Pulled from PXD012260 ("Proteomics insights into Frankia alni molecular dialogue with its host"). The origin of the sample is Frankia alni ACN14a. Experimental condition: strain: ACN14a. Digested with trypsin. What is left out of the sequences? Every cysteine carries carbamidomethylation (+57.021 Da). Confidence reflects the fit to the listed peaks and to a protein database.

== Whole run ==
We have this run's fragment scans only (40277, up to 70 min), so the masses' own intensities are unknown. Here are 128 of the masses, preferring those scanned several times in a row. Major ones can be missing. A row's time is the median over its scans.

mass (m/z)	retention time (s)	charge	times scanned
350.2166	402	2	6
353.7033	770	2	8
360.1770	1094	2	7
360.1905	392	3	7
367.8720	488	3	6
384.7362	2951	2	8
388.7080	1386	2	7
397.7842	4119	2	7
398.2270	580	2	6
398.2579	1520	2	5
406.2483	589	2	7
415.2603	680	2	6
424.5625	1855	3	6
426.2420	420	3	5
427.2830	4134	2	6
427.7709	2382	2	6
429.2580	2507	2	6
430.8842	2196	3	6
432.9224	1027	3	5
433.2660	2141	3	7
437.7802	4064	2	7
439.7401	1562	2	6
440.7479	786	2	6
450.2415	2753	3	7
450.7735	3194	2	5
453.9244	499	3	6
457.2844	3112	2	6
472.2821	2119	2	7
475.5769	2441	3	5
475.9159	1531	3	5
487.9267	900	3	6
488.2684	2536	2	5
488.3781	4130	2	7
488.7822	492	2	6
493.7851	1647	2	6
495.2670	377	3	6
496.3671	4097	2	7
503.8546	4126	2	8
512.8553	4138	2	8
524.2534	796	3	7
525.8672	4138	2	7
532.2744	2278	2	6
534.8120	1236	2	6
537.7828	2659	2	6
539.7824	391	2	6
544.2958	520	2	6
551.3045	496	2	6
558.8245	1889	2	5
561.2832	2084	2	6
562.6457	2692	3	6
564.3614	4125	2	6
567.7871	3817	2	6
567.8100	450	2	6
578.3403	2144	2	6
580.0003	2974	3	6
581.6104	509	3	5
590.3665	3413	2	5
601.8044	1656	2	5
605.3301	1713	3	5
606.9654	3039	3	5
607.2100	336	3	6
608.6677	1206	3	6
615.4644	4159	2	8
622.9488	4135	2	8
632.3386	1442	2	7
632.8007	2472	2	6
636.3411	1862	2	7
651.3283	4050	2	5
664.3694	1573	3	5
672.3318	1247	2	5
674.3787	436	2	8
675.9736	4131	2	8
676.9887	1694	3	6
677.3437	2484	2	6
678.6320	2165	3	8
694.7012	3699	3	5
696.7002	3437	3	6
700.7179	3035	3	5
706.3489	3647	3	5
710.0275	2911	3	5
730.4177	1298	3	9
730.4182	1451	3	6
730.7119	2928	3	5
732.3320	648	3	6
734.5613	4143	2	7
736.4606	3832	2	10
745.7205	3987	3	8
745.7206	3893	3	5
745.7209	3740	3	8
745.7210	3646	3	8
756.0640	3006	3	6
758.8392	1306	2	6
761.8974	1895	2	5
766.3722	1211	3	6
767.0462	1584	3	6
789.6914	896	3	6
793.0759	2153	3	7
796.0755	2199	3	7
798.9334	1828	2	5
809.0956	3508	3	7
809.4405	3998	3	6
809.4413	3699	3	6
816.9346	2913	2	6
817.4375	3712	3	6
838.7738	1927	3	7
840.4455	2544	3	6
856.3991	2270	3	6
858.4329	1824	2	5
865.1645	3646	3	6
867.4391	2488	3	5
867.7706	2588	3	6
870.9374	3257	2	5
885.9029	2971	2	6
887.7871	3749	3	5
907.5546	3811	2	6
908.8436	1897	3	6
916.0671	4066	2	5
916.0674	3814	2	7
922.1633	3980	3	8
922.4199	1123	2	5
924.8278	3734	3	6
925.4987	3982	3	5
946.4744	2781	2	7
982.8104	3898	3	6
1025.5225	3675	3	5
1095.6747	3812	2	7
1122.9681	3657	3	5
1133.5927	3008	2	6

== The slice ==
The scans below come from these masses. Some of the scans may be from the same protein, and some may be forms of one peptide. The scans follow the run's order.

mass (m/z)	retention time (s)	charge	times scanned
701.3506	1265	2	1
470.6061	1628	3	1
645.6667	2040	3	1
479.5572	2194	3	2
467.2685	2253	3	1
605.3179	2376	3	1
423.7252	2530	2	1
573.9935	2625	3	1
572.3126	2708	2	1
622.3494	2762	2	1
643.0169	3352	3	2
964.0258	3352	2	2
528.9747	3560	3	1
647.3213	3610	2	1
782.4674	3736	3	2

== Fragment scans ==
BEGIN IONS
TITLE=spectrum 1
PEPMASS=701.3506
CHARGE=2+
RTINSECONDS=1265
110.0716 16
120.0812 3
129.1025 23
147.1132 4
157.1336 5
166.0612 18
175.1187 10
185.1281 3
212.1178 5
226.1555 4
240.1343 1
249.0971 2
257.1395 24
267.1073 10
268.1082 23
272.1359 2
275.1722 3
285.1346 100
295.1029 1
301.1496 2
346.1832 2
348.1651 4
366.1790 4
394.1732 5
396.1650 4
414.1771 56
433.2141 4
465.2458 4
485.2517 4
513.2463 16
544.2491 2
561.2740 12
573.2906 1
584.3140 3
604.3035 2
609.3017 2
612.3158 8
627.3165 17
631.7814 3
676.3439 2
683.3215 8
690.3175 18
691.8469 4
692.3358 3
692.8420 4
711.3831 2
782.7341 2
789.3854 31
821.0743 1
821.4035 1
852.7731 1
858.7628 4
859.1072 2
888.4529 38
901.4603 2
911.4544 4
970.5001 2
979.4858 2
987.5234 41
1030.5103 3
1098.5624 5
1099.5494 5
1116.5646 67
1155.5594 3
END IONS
Peak identities: 175.1187 = y1 +R | 346.1832 = y3 +GN | 433.2141 = y4 +S | 561.2740 = y5 +Q | 690.3175 = y6 +E | 789.3854 = y7 +V | 888.4529 = y8 +V | 987.5234 = y9 +V | 1116.5646 = y10 +E | 627.3165 = y11++ +H | 285.1346 = b2 +FH | 414.1771 = b3 +E | 513.2463 = b4 +V | 612.3158 = b5 +V | 711.3831 = b6 +V | 272.1359 = y2-NH3 | 544.2491 = y5-NH3 | 970.5001 = y9-NH3 | 1098.5624 = y10-H2O | 396.1650 = b3-H2O | 257.1395 = a2 | 485.2517 = a4 | 691.8469 = prec-H2O++ | 692.3358 = prec-NH3++ | 249.0971 = internal HE-H2O | 267.1073 = internal HE | 348.1651 = internal HEV-H2O | 366.1790 = internal HEV | 465.2458 = internal HEVV | 110.0716 = imm(H) | 120.0812 = imm(F) | 692.8420 = prec-NH3++ iso1
Possible peptides: {"FHEVVVEQSGNR with an M+1 precursor": "99%"}
Source protein: Transcriptional regulator (GntR-family) (FRAAL4852, Q0RG96)

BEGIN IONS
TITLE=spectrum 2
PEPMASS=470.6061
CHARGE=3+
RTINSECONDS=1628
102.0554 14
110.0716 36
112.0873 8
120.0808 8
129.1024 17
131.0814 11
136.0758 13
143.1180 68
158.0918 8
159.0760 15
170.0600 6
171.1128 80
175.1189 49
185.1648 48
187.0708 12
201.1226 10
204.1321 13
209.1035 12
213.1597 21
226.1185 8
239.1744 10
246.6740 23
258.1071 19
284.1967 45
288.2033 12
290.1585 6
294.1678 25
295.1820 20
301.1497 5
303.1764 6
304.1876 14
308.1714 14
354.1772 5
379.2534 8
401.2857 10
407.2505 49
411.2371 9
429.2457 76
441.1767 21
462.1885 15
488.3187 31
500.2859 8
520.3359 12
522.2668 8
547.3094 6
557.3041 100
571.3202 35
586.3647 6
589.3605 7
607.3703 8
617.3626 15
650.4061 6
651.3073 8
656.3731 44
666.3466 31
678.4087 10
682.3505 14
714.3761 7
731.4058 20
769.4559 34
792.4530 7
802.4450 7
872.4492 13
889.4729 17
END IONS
Peak identities: 175.1189 = y1 +R | 288.2033 = y2 +L | 401.2857 = y3 +L | 488.3187 = y4 +S | 617.3626 = y5 +E | 731.4058 = y6 +N | 802.4450 = y7 +A | 889.4729 = y8 +S | 294.1678 = b2 +RH | 407.2505 = b3 +L | 204.1321 = b3++ | 520.3359 = b4 +I | 607.3703 = b5 +S | 304.1876 = b5++ | 678.4087 = b6 +A | 792.4530 = b7 +N | 158.0918 = y1-NH3 | 714.3761 = y6-NH3 | 872.4492 = y8-NH3 | 589.3605 = b5-H2O | 295.1820 = b5-H2O++ | 379.2534 = a3 | 650.4061 = a6 | 102.0554 = imm(E) | 110.0716 = imm(H) | 112.0873 = imm(R-NH3)
Possible peptides: {"RHLISANESLLR with an M+1 precursor": "99%"}
Source protein: Transcriptional regulator (GntR-family) (FRAAL4852, Q0RG96)

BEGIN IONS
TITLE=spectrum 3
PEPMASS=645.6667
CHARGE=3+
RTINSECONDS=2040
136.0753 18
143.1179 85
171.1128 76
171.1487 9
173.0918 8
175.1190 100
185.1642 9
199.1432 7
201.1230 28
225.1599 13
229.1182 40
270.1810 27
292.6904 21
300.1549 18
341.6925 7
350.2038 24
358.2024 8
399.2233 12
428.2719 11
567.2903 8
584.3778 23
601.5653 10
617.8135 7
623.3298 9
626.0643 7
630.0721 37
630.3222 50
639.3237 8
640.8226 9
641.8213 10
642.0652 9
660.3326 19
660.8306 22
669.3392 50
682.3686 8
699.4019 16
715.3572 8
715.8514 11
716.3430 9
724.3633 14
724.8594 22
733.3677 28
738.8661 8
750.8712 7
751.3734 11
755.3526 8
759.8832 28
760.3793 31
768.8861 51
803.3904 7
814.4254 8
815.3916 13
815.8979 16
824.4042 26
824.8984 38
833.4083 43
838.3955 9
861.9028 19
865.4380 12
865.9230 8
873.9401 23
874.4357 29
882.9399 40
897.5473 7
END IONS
Peak identities: 175.1190 = y1 +R | 428.2719 = y3 +PR | 584.3778 = y4 +R | 292.6904 = y4++ | 699.4019 = y5 +D | 350.2038 = y5++ | 814.4254 = y6 +D | 567.2903 = y9++ +TAF | 640.8226 = y10++ +F | 669.3392 = y11++ +G | 733.3677 = y12++ +Q | 768.8861 = y13++ +A | 833.4083 = y14++ +E | 882.9399 = y15++ +V | 171.1128 = b2 +AV | 270.1810 = b3 +V | 399.2233 = b4 +E | 682.3686 = y5-NH3 | 341.6925 = y5-NH3++ | 660.3326 = y11-H2O++ | 660.8306 = y11-NH3++ | 724.3633 = y12-H2O++ | 724.8594 = y12-NH3++ | 759.8832 = y13-H2O++ | 760.3793 = y13-NH3++ | 824.4042 = y14-H2O++ | 824.8984 = y14-NH3++ | 873.9401 = y15-H2O++ | 874.4357 = y15-NH3++ | 143.1179 = a2 | 171.1487 = internal VV-CO | 173.0918 = internal TA | 199.1432 = internal VV | 201.1230 = internal VE-CO | 229.1182 = internal VE | 300.1549 = internal VEA
Possible peptides: {"AVVEAQGFTAFDDRPRR": "99%"}
Source protein: TfxG-like immunity protein against TfxA-like peptides (FRAAL3947, Q0RIS6)

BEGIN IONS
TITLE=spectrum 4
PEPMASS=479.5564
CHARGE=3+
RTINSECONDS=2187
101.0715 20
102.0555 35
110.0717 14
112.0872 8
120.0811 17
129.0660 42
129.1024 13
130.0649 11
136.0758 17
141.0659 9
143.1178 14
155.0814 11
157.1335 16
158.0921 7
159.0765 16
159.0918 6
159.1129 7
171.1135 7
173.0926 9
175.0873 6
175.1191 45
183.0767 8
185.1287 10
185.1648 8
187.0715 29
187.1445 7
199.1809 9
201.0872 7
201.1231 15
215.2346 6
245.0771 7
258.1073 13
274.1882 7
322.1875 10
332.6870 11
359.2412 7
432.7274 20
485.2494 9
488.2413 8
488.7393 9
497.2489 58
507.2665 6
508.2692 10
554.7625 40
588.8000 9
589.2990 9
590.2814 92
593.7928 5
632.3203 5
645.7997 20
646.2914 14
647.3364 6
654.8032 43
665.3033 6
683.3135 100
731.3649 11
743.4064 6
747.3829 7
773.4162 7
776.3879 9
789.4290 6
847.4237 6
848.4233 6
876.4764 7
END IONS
Peak identities: 175.1191 = y1 +R | 508.2692 = y3 +FW | 332.6870 = y4++ +R | 432.7274 = y6++ +AE | 497.2489 = y7++ +E | 554.7625 = y8++ +D | 590.2814 = y9++ +A | 654.8032 = y10++ +E | 683.3135 = y11++ +G | 129.0660 = b2 +AG | 258.1073 = b3 +E | 158.0921 = y1-NH3 | 647.3364 = y4-NH3 | 776.3879 = y5-NH3 | 847.4237 = y6-NH3 | 488.2413 = y7-H2O++ | 488.7393 = y7-NH3++ | 645.7997 = y10-H2O++ | 646.2914 = y10-NH3++ | 101.0715 = a2 | 159.0765 = internal GE-CO | 173.0926 = internal EA-CO | 183.0767 = internal EA-H2O | 187.0715 = internal GE | 201.0872 = internal EA | 245.0771 = internal DE | 102.0555 = imm(E) | 112.0872 = imm(R-NH3) | 120.0811 = imm(F) | 159.0918 = imm(W) | 848.4233 = y6-NH3 iso1
Possible peptides: {"AGEADEAERFWR": "99%"}
Source protein: Transcriptional regulator (GntR-family) (FRAAL4852, Q0RG96)

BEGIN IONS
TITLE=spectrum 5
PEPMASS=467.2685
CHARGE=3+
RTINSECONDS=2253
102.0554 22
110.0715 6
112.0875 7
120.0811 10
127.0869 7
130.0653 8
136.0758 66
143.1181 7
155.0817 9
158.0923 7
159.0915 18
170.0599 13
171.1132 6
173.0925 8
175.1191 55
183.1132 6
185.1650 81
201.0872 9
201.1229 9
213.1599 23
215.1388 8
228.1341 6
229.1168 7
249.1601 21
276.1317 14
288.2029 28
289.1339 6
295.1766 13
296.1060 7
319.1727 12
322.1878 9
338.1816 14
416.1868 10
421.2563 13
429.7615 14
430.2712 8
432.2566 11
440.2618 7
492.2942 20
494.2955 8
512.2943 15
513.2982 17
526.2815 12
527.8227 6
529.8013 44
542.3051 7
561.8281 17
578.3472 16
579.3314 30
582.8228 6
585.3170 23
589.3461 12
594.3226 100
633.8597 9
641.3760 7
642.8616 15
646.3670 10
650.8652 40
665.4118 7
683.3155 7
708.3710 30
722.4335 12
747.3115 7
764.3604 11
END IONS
Peak identities: 175.1191 = y1 +R | 429.7615 = y7++ | 529.8013 = y9++ +AE | 594.3226 = y10++ +E | 650.8652 = y11++ +L | 213.1599 = b2 +VL | 158.0923 = y1-NH3 | 542.3051 = y4-NH3 | 641.3760 = y5-NH3 | 585.3170 = y10-H2O++ | 185.1650 = a2 | 102.0554 = imm(E) | 112.0875 = imm(R-NH3)
Possible peptides: {"VLEAESLVEVRR": "90%"}
Source protein: Transcriptional regulator (GntR-family) (FRAAL4852, Q0RG96)
Looks chimeric with: GAVEFLGSR/2 at m/z 468.25, with 228.1341 = b3 | 319.1727 = y3 | 432.2566 = y4 | 708.3710 = y6

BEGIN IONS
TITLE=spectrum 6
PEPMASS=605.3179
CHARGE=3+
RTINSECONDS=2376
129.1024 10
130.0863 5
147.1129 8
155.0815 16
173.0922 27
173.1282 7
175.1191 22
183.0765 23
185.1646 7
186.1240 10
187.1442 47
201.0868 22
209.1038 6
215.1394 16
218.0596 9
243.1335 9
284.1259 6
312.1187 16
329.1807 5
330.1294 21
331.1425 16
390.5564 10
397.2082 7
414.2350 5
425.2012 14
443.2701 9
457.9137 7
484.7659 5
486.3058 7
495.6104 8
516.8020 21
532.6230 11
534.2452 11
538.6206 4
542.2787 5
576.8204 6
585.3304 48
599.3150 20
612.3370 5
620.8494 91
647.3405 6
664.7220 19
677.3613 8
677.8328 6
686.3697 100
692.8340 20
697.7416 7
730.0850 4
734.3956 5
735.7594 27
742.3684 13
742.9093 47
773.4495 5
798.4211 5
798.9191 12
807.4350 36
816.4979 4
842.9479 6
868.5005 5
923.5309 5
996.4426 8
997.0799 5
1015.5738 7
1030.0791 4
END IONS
Peak identities: 175.1191 = y1 +R | 486.3058 = y4 +PTL | 443.2701 = y8++ | 516.8020 = y9++ +F | 585.3304 = y10++ +H | 620.8494 = y11++ +A | 686.3697 = y12++ +M | 742.9093 = y13++ +L | 495.6104 = y13+++ | 807.4350 = y14++ +E | 538.6206 = y14+++ | 842.9479 = y15++ +A | 201.0868 = b2 +EA | 330.1294 = b3 +E | 186.1240 = y3-H2O++ | 868.5005 = y8-NH3 | 1015.5738 = y9-NH3 | 576.8204 = y10-NH3++ | 612.3370 = y11-NH3++ | 677.3613 = y12-H2O++ | 734.3956 = y13-NH3++ | 798.4211 = y14-H2O++ | 798.9191 = y14-NH3++ | 183.0765 = b2-H2O | 312.1187 = b3-H2O | 425.2012 = b4-H2O | 173.0922 = a2 | 599.3150 = prec-H2O+++ | 187.1442 = internal TL-CO | 209.1038 = internal AH | 215.1394 = internal TL | 243.1335 = internal EL
Possible peptides: {"EAELMAHFGVSRPTLR": "99%"}
Source protein: Transcriptional regulator (GntR-family) (FRAAL4852, Q0RG96)

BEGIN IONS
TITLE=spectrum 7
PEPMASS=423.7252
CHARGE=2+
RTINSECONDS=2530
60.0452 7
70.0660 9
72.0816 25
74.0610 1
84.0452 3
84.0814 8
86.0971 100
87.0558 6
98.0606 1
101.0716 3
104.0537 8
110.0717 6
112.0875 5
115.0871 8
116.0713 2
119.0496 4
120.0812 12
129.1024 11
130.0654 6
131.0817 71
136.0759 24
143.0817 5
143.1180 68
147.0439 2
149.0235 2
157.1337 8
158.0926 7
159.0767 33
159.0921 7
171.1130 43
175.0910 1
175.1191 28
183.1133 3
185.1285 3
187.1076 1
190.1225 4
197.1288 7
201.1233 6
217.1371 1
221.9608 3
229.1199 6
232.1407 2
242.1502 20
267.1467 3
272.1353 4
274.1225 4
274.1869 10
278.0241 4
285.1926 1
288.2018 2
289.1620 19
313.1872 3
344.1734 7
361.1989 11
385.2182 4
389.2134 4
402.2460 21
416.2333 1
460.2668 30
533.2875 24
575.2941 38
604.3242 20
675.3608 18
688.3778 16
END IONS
Peak identities: nothing assigned
Possible peptides: unidentified
Seems to contain ions of: GLAAMLGGR/2 at m/z 423.24, with 171.1130 = b2 | 175.1191 = y1 | 232.1407 = y2 | 242.1502 = b3 | 289.1620 = y3 | 313.1872 = b4 | 402.2460 = y4 | 533.2875 = y5 | 604.3242 = y6 | 675.3608 = y7

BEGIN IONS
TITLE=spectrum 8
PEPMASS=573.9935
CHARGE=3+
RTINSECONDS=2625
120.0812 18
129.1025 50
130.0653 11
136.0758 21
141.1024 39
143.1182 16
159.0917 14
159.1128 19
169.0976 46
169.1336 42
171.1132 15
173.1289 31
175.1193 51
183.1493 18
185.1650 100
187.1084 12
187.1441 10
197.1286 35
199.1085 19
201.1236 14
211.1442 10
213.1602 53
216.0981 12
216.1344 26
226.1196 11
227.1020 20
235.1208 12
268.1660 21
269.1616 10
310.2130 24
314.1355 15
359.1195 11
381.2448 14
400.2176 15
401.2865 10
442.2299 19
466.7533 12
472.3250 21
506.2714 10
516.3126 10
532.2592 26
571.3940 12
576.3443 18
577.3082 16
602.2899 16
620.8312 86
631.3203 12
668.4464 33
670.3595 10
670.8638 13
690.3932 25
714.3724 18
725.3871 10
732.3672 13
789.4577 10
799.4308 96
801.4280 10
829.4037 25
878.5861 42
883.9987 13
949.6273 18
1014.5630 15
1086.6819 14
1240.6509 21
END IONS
Peak identities: 175.1193 = y1 +R | 401.2865 = y3 +LL | 516.3126 = y4 +D | 799.4308 = y7 +PAD | 400.2176 = y7++ | 1014.5630 = y9 +SK | 1240.6509 = y11 +PE | 620.8312 = y11++ | 670.3595 = y12++ +V | 169.0976 = b2 +AP | 268.1660 = b3 +V | 381.2448 = b4 +L | 141.1024 = a2 | 310.2130 = internal PVL | 314.1355 = internal PES | 442.2299 = internal PESK | 670.8638 = y12++ iso1
Possible peptides: {"APVLVPESKPADDLLR": "99%"}
Source protein: Membrane protein containing CBS domain (FRAAL2011, Q0RP73)

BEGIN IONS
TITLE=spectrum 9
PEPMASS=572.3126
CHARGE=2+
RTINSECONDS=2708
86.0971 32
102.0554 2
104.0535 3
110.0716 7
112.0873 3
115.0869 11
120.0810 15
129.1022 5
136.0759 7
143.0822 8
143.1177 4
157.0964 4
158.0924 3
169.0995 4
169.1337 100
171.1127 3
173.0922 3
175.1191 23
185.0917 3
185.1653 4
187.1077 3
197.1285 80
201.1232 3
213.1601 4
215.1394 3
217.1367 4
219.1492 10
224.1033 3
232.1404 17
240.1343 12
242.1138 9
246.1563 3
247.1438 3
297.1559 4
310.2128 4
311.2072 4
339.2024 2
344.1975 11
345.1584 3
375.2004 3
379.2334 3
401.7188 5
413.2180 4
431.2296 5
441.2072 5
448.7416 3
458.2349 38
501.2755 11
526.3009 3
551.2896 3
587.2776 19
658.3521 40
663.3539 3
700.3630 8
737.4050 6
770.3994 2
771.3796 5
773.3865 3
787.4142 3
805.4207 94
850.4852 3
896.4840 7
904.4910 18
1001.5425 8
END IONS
Peak identities: 175.1191 = y1 +R | 232.1404 = y2 +G | 458.2349 = y4 +PE | 658.3521 = y6 +SL | 805.4207 = y7 +F | 904.4910 = y8 +V | 1001.5425 = y9 +P | 501.2755 = y9++ | 143.0822 = b2 +AA | 240.1343 = b3 +P | 339.2024 = b4 +V | 158.0924 = y1-NH3 | 441.2072 = y4-NH3 | 787.4142 = y7-H2O | 115.0869 = a2 | 311.2072 = a4 | 169.1337 = internal PV-CO | 197.1285 = internal PV | 201.1232 = internal SL | 431.2296 = internal PVFS | 86.0971 = imm(L/I) | 102.0554 = imm(E) | 112.0873 = imm(R-NH3) | 120.0810 = imm(F)
Possible peptides: {"AAPVFSLPEGR": "99%"}
Source protein: Transcriptional regulator (GntR-family) (FRAAL4852, Q0RG96)
Looks chimeric with: FVPVIPDEAR/2 at m/z 571.81, with 246.1563 = y2 | 247.1438 = b2 | 344.1975 = b3 | 375.2004 = y3 | 587.2776 = y5 | 700.3630 = y6 | 896.4840 = y8

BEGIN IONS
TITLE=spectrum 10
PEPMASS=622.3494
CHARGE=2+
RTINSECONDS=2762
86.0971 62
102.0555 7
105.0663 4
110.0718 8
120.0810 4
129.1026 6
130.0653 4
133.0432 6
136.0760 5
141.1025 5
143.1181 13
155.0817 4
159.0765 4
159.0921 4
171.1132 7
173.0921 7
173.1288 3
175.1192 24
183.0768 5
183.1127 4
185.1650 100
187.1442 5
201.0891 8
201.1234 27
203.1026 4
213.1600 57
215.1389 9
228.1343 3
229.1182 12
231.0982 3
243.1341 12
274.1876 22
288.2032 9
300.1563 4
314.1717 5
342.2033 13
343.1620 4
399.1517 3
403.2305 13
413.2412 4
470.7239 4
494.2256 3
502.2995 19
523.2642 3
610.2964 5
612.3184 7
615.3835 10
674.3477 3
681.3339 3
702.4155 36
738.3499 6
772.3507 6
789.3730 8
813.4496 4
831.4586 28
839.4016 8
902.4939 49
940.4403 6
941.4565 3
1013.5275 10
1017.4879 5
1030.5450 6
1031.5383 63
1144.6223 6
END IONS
Peak identities: 175.1192 = y1 +R | 274.1876 = y2 +V | 403.2305 = y3 +E | 502.2995 = y4 +V | 615.3835 = y5 +L | 702.4155 = y6 +S | 831.4586 = y7 +E | 902.4939 = y8 +A | 1031.5383 = y9 +E | 1144.6223 = y10 +L | 213.1600 = b2 +VL | 342.2033 = b3 +E | 413.2412 = b4 +A | 813.4496 = y7-H2O | 1013.5275 = y9-H2O | 185.1650 = a2 | 173.0921 = internal EA-CO | 173.1288 = internal SL-CO | 183.0768 = internal EA-H2O | 183.1127 = internal SL-H2O | 201.0891 = internal EA | 201.1234 = internal SL | 215.1389 = internal LE-CO | 229.1182 = internal VE | 243.1341 = internal LE | 314.1717 = internal LEA | 86.0971 = imm(L/I) | 102.0555 = imm(E)
Possible peptides: {"VLEAESLVEVR": "99%"}
Source protein: Transcriptional regulator (GntR-family) (FRAAL4852, Q0RG96)

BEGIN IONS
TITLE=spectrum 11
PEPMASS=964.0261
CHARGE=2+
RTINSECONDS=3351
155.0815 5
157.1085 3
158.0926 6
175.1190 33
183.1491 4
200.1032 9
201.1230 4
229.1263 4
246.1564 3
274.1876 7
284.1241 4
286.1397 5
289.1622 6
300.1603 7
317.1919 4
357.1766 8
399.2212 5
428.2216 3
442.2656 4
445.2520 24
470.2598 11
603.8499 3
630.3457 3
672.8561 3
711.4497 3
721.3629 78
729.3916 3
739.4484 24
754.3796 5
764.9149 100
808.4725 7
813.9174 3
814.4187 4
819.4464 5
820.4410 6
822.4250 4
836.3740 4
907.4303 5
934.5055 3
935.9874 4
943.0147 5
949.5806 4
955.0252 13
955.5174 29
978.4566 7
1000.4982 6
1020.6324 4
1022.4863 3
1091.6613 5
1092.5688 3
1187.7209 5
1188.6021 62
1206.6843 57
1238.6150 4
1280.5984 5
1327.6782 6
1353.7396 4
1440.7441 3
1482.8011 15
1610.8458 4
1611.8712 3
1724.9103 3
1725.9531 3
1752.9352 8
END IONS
Peak identities: 175.1190 = y1 +R | 246.1564 = y2 +A | 317.1919 = y3 +A | 445.2520 = y4 +Q | 721.3629 = y6 +FE | 836.3740 = y7 +D | 907.4303 = y8 +A | 978.4566 = y9 +A | 1188.6021 = y11 +PI | 672.8561 = y12++ +R | 729.3916 = y13++ +L | 764.9149 = y14++ +A | 822.4250 = y15++ +D | 399.2212 = b4 | 470.2598 = b5 +A | 739.4484 = b7 +LR | 949.5806 = b9 +PI | 1020.6324 = b10 +A | 1091.6613 = b11 +A | 1206.6843 = b12 +D | 603.8499 = b12++ | 1353.7396 = b13 +F | 1482.8011 = b14 +E | 1610.8458 = b15 +Q | 1752.9352 = b17 +AA | 157.1085 = y1-H2O | 158.0926 = y1-NH3 | 229.1263 = y2-NH3 | 428.2216 = y4-NH3 | 1327.6782 = y12-NH3 | 1440.7441 = y13-NH3 | 813.9174 = y15-NH3++ | 442.2656 = a5 | 711.4497 = a7 | 955.0252 = prec-H2O++ | 955.5174 = prec-NH3++ | 200.1032 = internal QA | 286.1397 = internal GID | 357.1766 = internal GIDA | 814.4187 = y15-NH3++ iso1
Possible peptides: {"LGIDALRPIAADFEQAAR": "99%"}
Source protein: TfxG-like immunity protein against TfxA-like peptides (FRAAL3947, Q0RIS6)

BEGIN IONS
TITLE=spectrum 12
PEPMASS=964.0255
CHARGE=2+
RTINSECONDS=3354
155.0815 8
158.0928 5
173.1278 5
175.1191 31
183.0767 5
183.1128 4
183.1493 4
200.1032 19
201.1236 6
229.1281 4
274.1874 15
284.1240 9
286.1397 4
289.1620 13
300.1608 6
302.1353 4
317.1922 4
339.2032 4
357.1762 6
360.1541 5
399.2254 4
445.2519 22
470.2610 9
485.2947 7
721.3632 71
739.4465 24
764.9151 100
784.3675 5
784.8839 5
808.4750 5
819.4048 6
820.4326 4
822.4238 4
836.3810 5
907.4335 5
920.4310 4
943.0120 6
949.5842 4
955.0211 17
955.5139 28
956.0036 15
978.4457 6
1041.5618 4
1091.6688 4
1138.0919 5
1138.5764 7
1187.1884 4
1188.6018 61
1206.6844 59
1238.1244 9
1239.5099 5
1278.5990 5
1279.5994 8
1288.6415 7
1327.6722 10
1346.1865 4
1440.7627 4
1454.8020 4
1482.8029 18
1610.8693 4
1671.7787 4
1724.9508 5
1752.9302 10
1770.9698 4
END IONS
The same precursor as scan 11 and at about the same time. Shared peaks include that scan's y1, y3, y4, y6, y8, y11, y14++ and y15++.
Peak identities: 175.1191 = y1 +R | 317.1922 = y3 +AA | 445.2519 = y4 +Q | 721.3632 = y6 +FE | 907.4335 = y8 +AD | 1188.6018 = y11 +PIA | 764.9151 = y14++ +ALR | 822.4238 = y15++ +D | 399.2254 = b4 | 470.2610 = b5 +A | 739.4465 = b7 +LR | 949.5842 = b9 +PI | 1206.6844 = b12 +AAD | 1482.8029 = b14 +FE | 1752.9302 = b17 +QAA | 158.0928 = y1-NH3 | 229.1281 = y2-NH3 | 1327.6722 = y12-NH3 | 1440.7627 = y13-NH3 | 1454.8020 = a14 | 955.0211 = prec-H2O++ | 955.5139 = prec-NH3++ | 200.1032 = internal QA | 286.1397 = internal GID | 357.1762 = internal GIDA
Possible peptides: {"LGIDALRPIAADFEQAAR": "99%"}
Source protein: TfxG-like immunity protein against TfxA-like peptides (FRAAL3947, Q0RIS6)

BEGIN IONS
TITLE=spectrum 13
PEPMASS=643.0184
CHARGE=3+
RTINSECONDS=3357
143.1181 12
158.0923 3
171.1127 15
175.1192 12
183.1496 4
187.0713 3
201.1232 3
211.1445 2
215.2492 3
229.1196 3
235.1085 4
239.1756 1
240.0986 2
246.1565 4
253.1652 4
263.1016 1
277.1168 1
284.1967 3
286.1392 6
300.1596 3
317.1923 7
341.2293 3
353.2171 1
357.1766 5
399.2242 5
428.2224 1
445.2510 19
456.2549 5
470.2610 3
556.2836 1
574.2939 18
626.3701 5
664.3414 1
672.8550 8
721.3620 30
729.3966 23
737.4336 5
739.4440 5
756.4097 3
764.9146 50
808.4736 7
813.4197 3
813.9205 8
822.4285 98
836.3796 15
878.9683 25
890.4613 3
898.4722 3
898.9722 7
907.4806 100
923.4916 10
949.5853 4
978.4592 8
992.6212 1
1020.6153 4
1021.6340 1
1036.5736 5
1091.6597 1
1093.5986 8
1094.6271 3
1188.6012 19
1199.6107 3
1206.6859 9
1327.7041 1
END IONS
The same neutral mass as scan 12, at another charge and at about the same time. Recurring here: scan 12's b12, y1, y3, y4, y6, y11, y14++ and y15++.
Peak identities: 175.1192 = y1 +R | 246.1565 = y2 +A | 317.1923 = y3 +A | 445.2510 = y4 +Q | 574.2939 = y5 +E | 721.3620 = y6 +F | 978.4592 = y9 +AAD | 1188.6012 = y11 +PI | 672.8550 = y12++ +R | 729.3966 = y13++ +L | 764.9146 = y14++ +A | 822.4285 = y15++ +D | 878.9683 = y16++ +I | 907.4806 = y17++ +G | 171.1127 = b2 +LG | 284.1967 = b3 +I | 399.2242 = b4 +D | 470.2610 = b5 +A | 739.4440 = b7 +LR | 949.5853 = b9 +PI | 1020.6153 = b10 +A | 1091.6597 = b11 +A | 1206.6859 = b12 +D | 158.0923 = y1-NH3 | 428.2224 = y4-NH3 | 556.2836 = y5-H2O | 664.3414 = y12-NH3++ | 813.4197 = y15-H2O++ | 813.9205 = y15-NH3++ | 898.4722 = y17-H2O++ | 898.9722 = y17-NH3++ | 143.1181 = a2 | 992.6212 = a10 | 183.1496 = internal PI-CO | 187.0713 = internal DA | 201.1232 = internal ID-CO | 211.1445 = internal PI | 229.1196 = internal ID | 235.1085 = internal DF-CO | 263.1016 = internal DF | 277.1168 = internal FE | 286.1392 = internal GID | 341.2293 = internal ALR | 353.2171 = internal PIAA | 357.1766 = internal GIDA | 456.2549 = internal DALR
Possible peptides: {"LGIDALRPIAADFEQAAR": "99%"}
Source protein: TfxG-like immunity protein against TfxA-like peptides (FRAAL3947, Q0RIS6)

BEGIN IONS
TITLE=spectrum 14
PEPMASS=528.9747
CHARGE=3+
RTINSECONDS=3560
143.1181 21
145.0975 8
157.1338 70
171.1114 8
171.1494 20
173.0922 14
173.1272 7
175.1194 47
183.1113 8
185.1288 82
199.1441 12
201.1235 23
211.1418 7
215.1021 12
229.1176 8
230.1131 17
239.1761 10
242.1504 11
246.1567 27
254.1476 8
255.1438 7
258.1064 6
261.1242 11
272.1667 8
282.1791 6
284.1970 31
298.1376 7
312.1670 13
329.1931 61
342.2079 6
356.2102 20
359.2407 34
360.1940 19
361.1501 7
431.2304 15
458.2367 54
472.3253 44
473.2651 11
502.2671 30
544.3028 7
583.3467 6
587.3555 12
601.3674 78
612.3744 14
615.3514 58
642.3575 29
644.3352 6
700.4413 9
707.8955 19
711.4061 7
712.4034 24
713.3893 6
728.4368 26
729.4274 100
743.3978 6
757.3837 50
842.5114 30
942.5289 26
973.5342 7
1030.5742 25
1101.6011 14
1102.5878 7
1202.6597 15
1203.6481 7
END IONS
Peak identities: 175.1194 = y1 +R | 246.1567 = y2 +A | 359.2407 = y3 +L | 472.3253 = y4 +I | 601.3674 = y5 +E | 729.4274 = y6 +Q | 842.5114 = y7 +I | 1030.5742 = y9 +GM | 1101.6011 = y10 +A | 1202.6597 = y11 +T | 185.1288 = b2 +AL | 284.1970 = b3 +V | 612.3744 = b7 | 712.4034 = y6-NH3 | 356.2102 = y6-H2O++ | 642.3575 = y12-H2O++ | 157.1338 = a2 | 145.0975 = internal TA-CO | 171.1494 = internal VV-CO | 173.0922 = internal TA | 173.1272 = internal VT-CO | 183.1113 = internal VT-H2O | 199.1441 = internal VV | 201.1235 = internal VT | 230.1131 = internal TAG | 242.1504 = internal IQ
Possible peptides: {"ALVVTAGMIQEILAR": "99%"}
Source protein: Transcriptional regulator (GntR-family) (FRAAL4852, Q0RG96)

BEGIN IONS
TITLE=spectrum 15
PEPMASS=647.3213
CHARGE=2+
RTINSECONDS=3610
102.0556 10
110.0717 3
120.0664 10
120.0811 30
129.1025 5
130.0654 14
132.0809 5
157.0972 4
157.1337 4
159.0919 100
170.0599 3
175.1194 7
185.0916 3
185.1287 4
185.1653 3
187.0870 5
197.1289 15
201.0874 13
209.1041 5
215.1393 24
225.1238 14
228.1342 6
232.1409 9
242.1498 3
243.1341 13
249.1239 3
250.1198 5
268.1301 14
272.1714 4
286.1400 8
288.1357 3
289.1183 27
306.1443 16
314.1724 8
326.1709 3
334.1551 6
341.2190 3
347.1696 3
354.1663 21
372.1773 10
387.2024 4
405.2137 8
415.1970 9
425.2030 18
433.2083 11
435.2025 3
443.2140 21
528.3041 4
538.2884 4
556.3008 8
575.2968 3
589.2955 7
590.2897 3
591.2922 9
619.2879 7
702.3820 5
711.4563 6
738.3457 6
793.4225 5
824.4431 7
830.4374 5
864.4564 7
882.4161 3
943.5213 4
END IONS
Peak identities: 120.0664 = y1 +T | 306.1443 = y2 +W | 738.3457 = y6 | 243.1341 = b2 +EI | 372.1773 = b3 +E | 443.2140 = b4 +A | 556.3008 = b5 +L | 288.1357 = y2-H2O | 435.2025 = y3-H2O | 225.1238 = b2-H2O | 354.1663 = b3-H2O | 425.2030 = b4-H2O | 538.2884 = b5-H2O | 102.0556 = a1 | 215.1393 = a2 | 528.3041 = a5 | 157.0972 = internal PS-CO | 157.1337 = internal AL-CO | 185.0916 = internal PS | 185.1287 = internal AL | 201.0874 = internal EA | 249.1239 = internal TF | 268.1301 = internal PST-H2O | 286.1400 = internal PST | 314.1724 = internal IEA | 334.1551 = internal FW | 433.2083 = internal PSTF | 619.2879 = internal PSTFW | 120.0811 = imm(F) | 159.0919 = imm(W)
Possible peptides: {"EIEALPSTFWT": "99%"}
Source protein: TfxG-like immunity protein against TfxA-like peptides (FRAAL3947, Q0RIS6)

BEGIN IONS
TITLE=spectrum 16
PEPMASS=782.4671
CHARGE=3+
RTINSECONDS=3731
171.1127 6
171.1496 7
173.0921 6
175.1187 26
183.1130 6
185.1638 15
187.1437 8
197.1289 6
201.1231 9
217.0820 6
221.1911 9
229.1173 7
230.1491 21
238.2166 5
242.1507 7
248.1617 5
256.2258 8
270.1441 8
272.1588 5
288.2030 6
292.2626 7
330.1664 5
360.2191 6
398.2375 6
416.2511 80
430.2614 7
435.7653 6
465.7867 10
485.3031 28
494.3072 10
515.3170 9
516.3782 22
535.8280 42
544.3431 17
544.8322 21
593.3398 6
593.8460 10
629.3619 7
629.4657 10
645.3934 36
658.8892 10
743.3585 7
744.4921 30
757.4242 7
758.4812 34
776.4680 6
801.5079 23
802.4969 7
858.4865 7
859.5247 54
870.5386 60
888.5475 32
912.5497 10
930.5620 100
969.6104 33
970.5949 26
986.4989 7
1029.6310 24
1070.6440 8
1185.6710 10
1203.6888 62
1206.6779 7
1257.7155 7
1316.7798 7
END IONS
Peak identities: nothing assigned
Possible peptides: none found

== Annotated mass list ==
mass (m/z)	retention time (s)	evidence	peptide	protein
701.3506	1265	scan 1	FHEVVVEQSGNR with an M+1 precursor	Transcriptional regulator (GntR-family) (Q0RG96)
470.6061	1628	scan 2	RHLISANESLLR with an M+1 precursor	Transcriptional regulator (GntR-family) (Q0RG96)
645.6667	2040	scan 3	AVVEAQGFTAFDDRPRR	TfxG-like immunity protein against TfxA-like peptides (Q0RIS6)
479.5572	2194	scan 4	AGEADEAERFWR	Transcriptional regulator (GntR-family) (Q0RG96)
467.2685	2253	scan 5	VLEAESLVEVRR	Transcriptional regulator (GntR-family) (Q0RG96)
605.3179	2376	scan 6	EAELMAHFGVSRPTLR	Transcriptional regulator (GntR-family) (Q0RG96)
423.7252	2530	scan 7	unknown	-
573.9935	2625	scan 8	APVLVPESKPADDLLR	Membrane protein containing CBS domain (Q0RP73)
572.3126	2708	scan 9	AAPVFSLPEGR	Transcriptional regulator (GntR-family) (Q0RG96)
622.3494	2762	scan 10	VLEAESLVEVR	Transcriptional regulator (GntR-family) (Q0RG96)
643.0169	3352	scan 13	LGIDALRPIAADFEQAAR	TfxG-like immunity protein against TfxA-like peptides (Q0RIS6)
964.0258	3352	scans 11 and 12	LGIDALRPIAADFEQAAR	TfxG-like immunity protein against TfxA-like peptides (Q0RIS6)
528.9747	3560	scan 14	ALVVTAGMIQEILAR	Transcriptional regulator (GntR-family) (Q0RG96)
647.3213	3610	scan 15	EIEALPSTFWT	TfxG-like immunity protein against TfxA-like peptides (Q0RIS6)
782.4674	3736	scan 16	unknown	-

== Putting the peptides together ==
- Scans 1, 2, 4, 5, 6, 9, 10 and 14: 8 peptides of Transcriptional regulator (GntR-family) (FRAAL4852, Q0RG96). These scans cover residues 2-12, 48-63, 68-79, 167-193 and 230-253 of its 265 residues.
- Scans 3, 11, 12, 13 and 15: 3 peptides of TfxG-like immunity protein against TfxA-like peptides (FRAAL3947, Q0RIS6). These scans cover residues 153-169 and 204-232 of its 232 residues.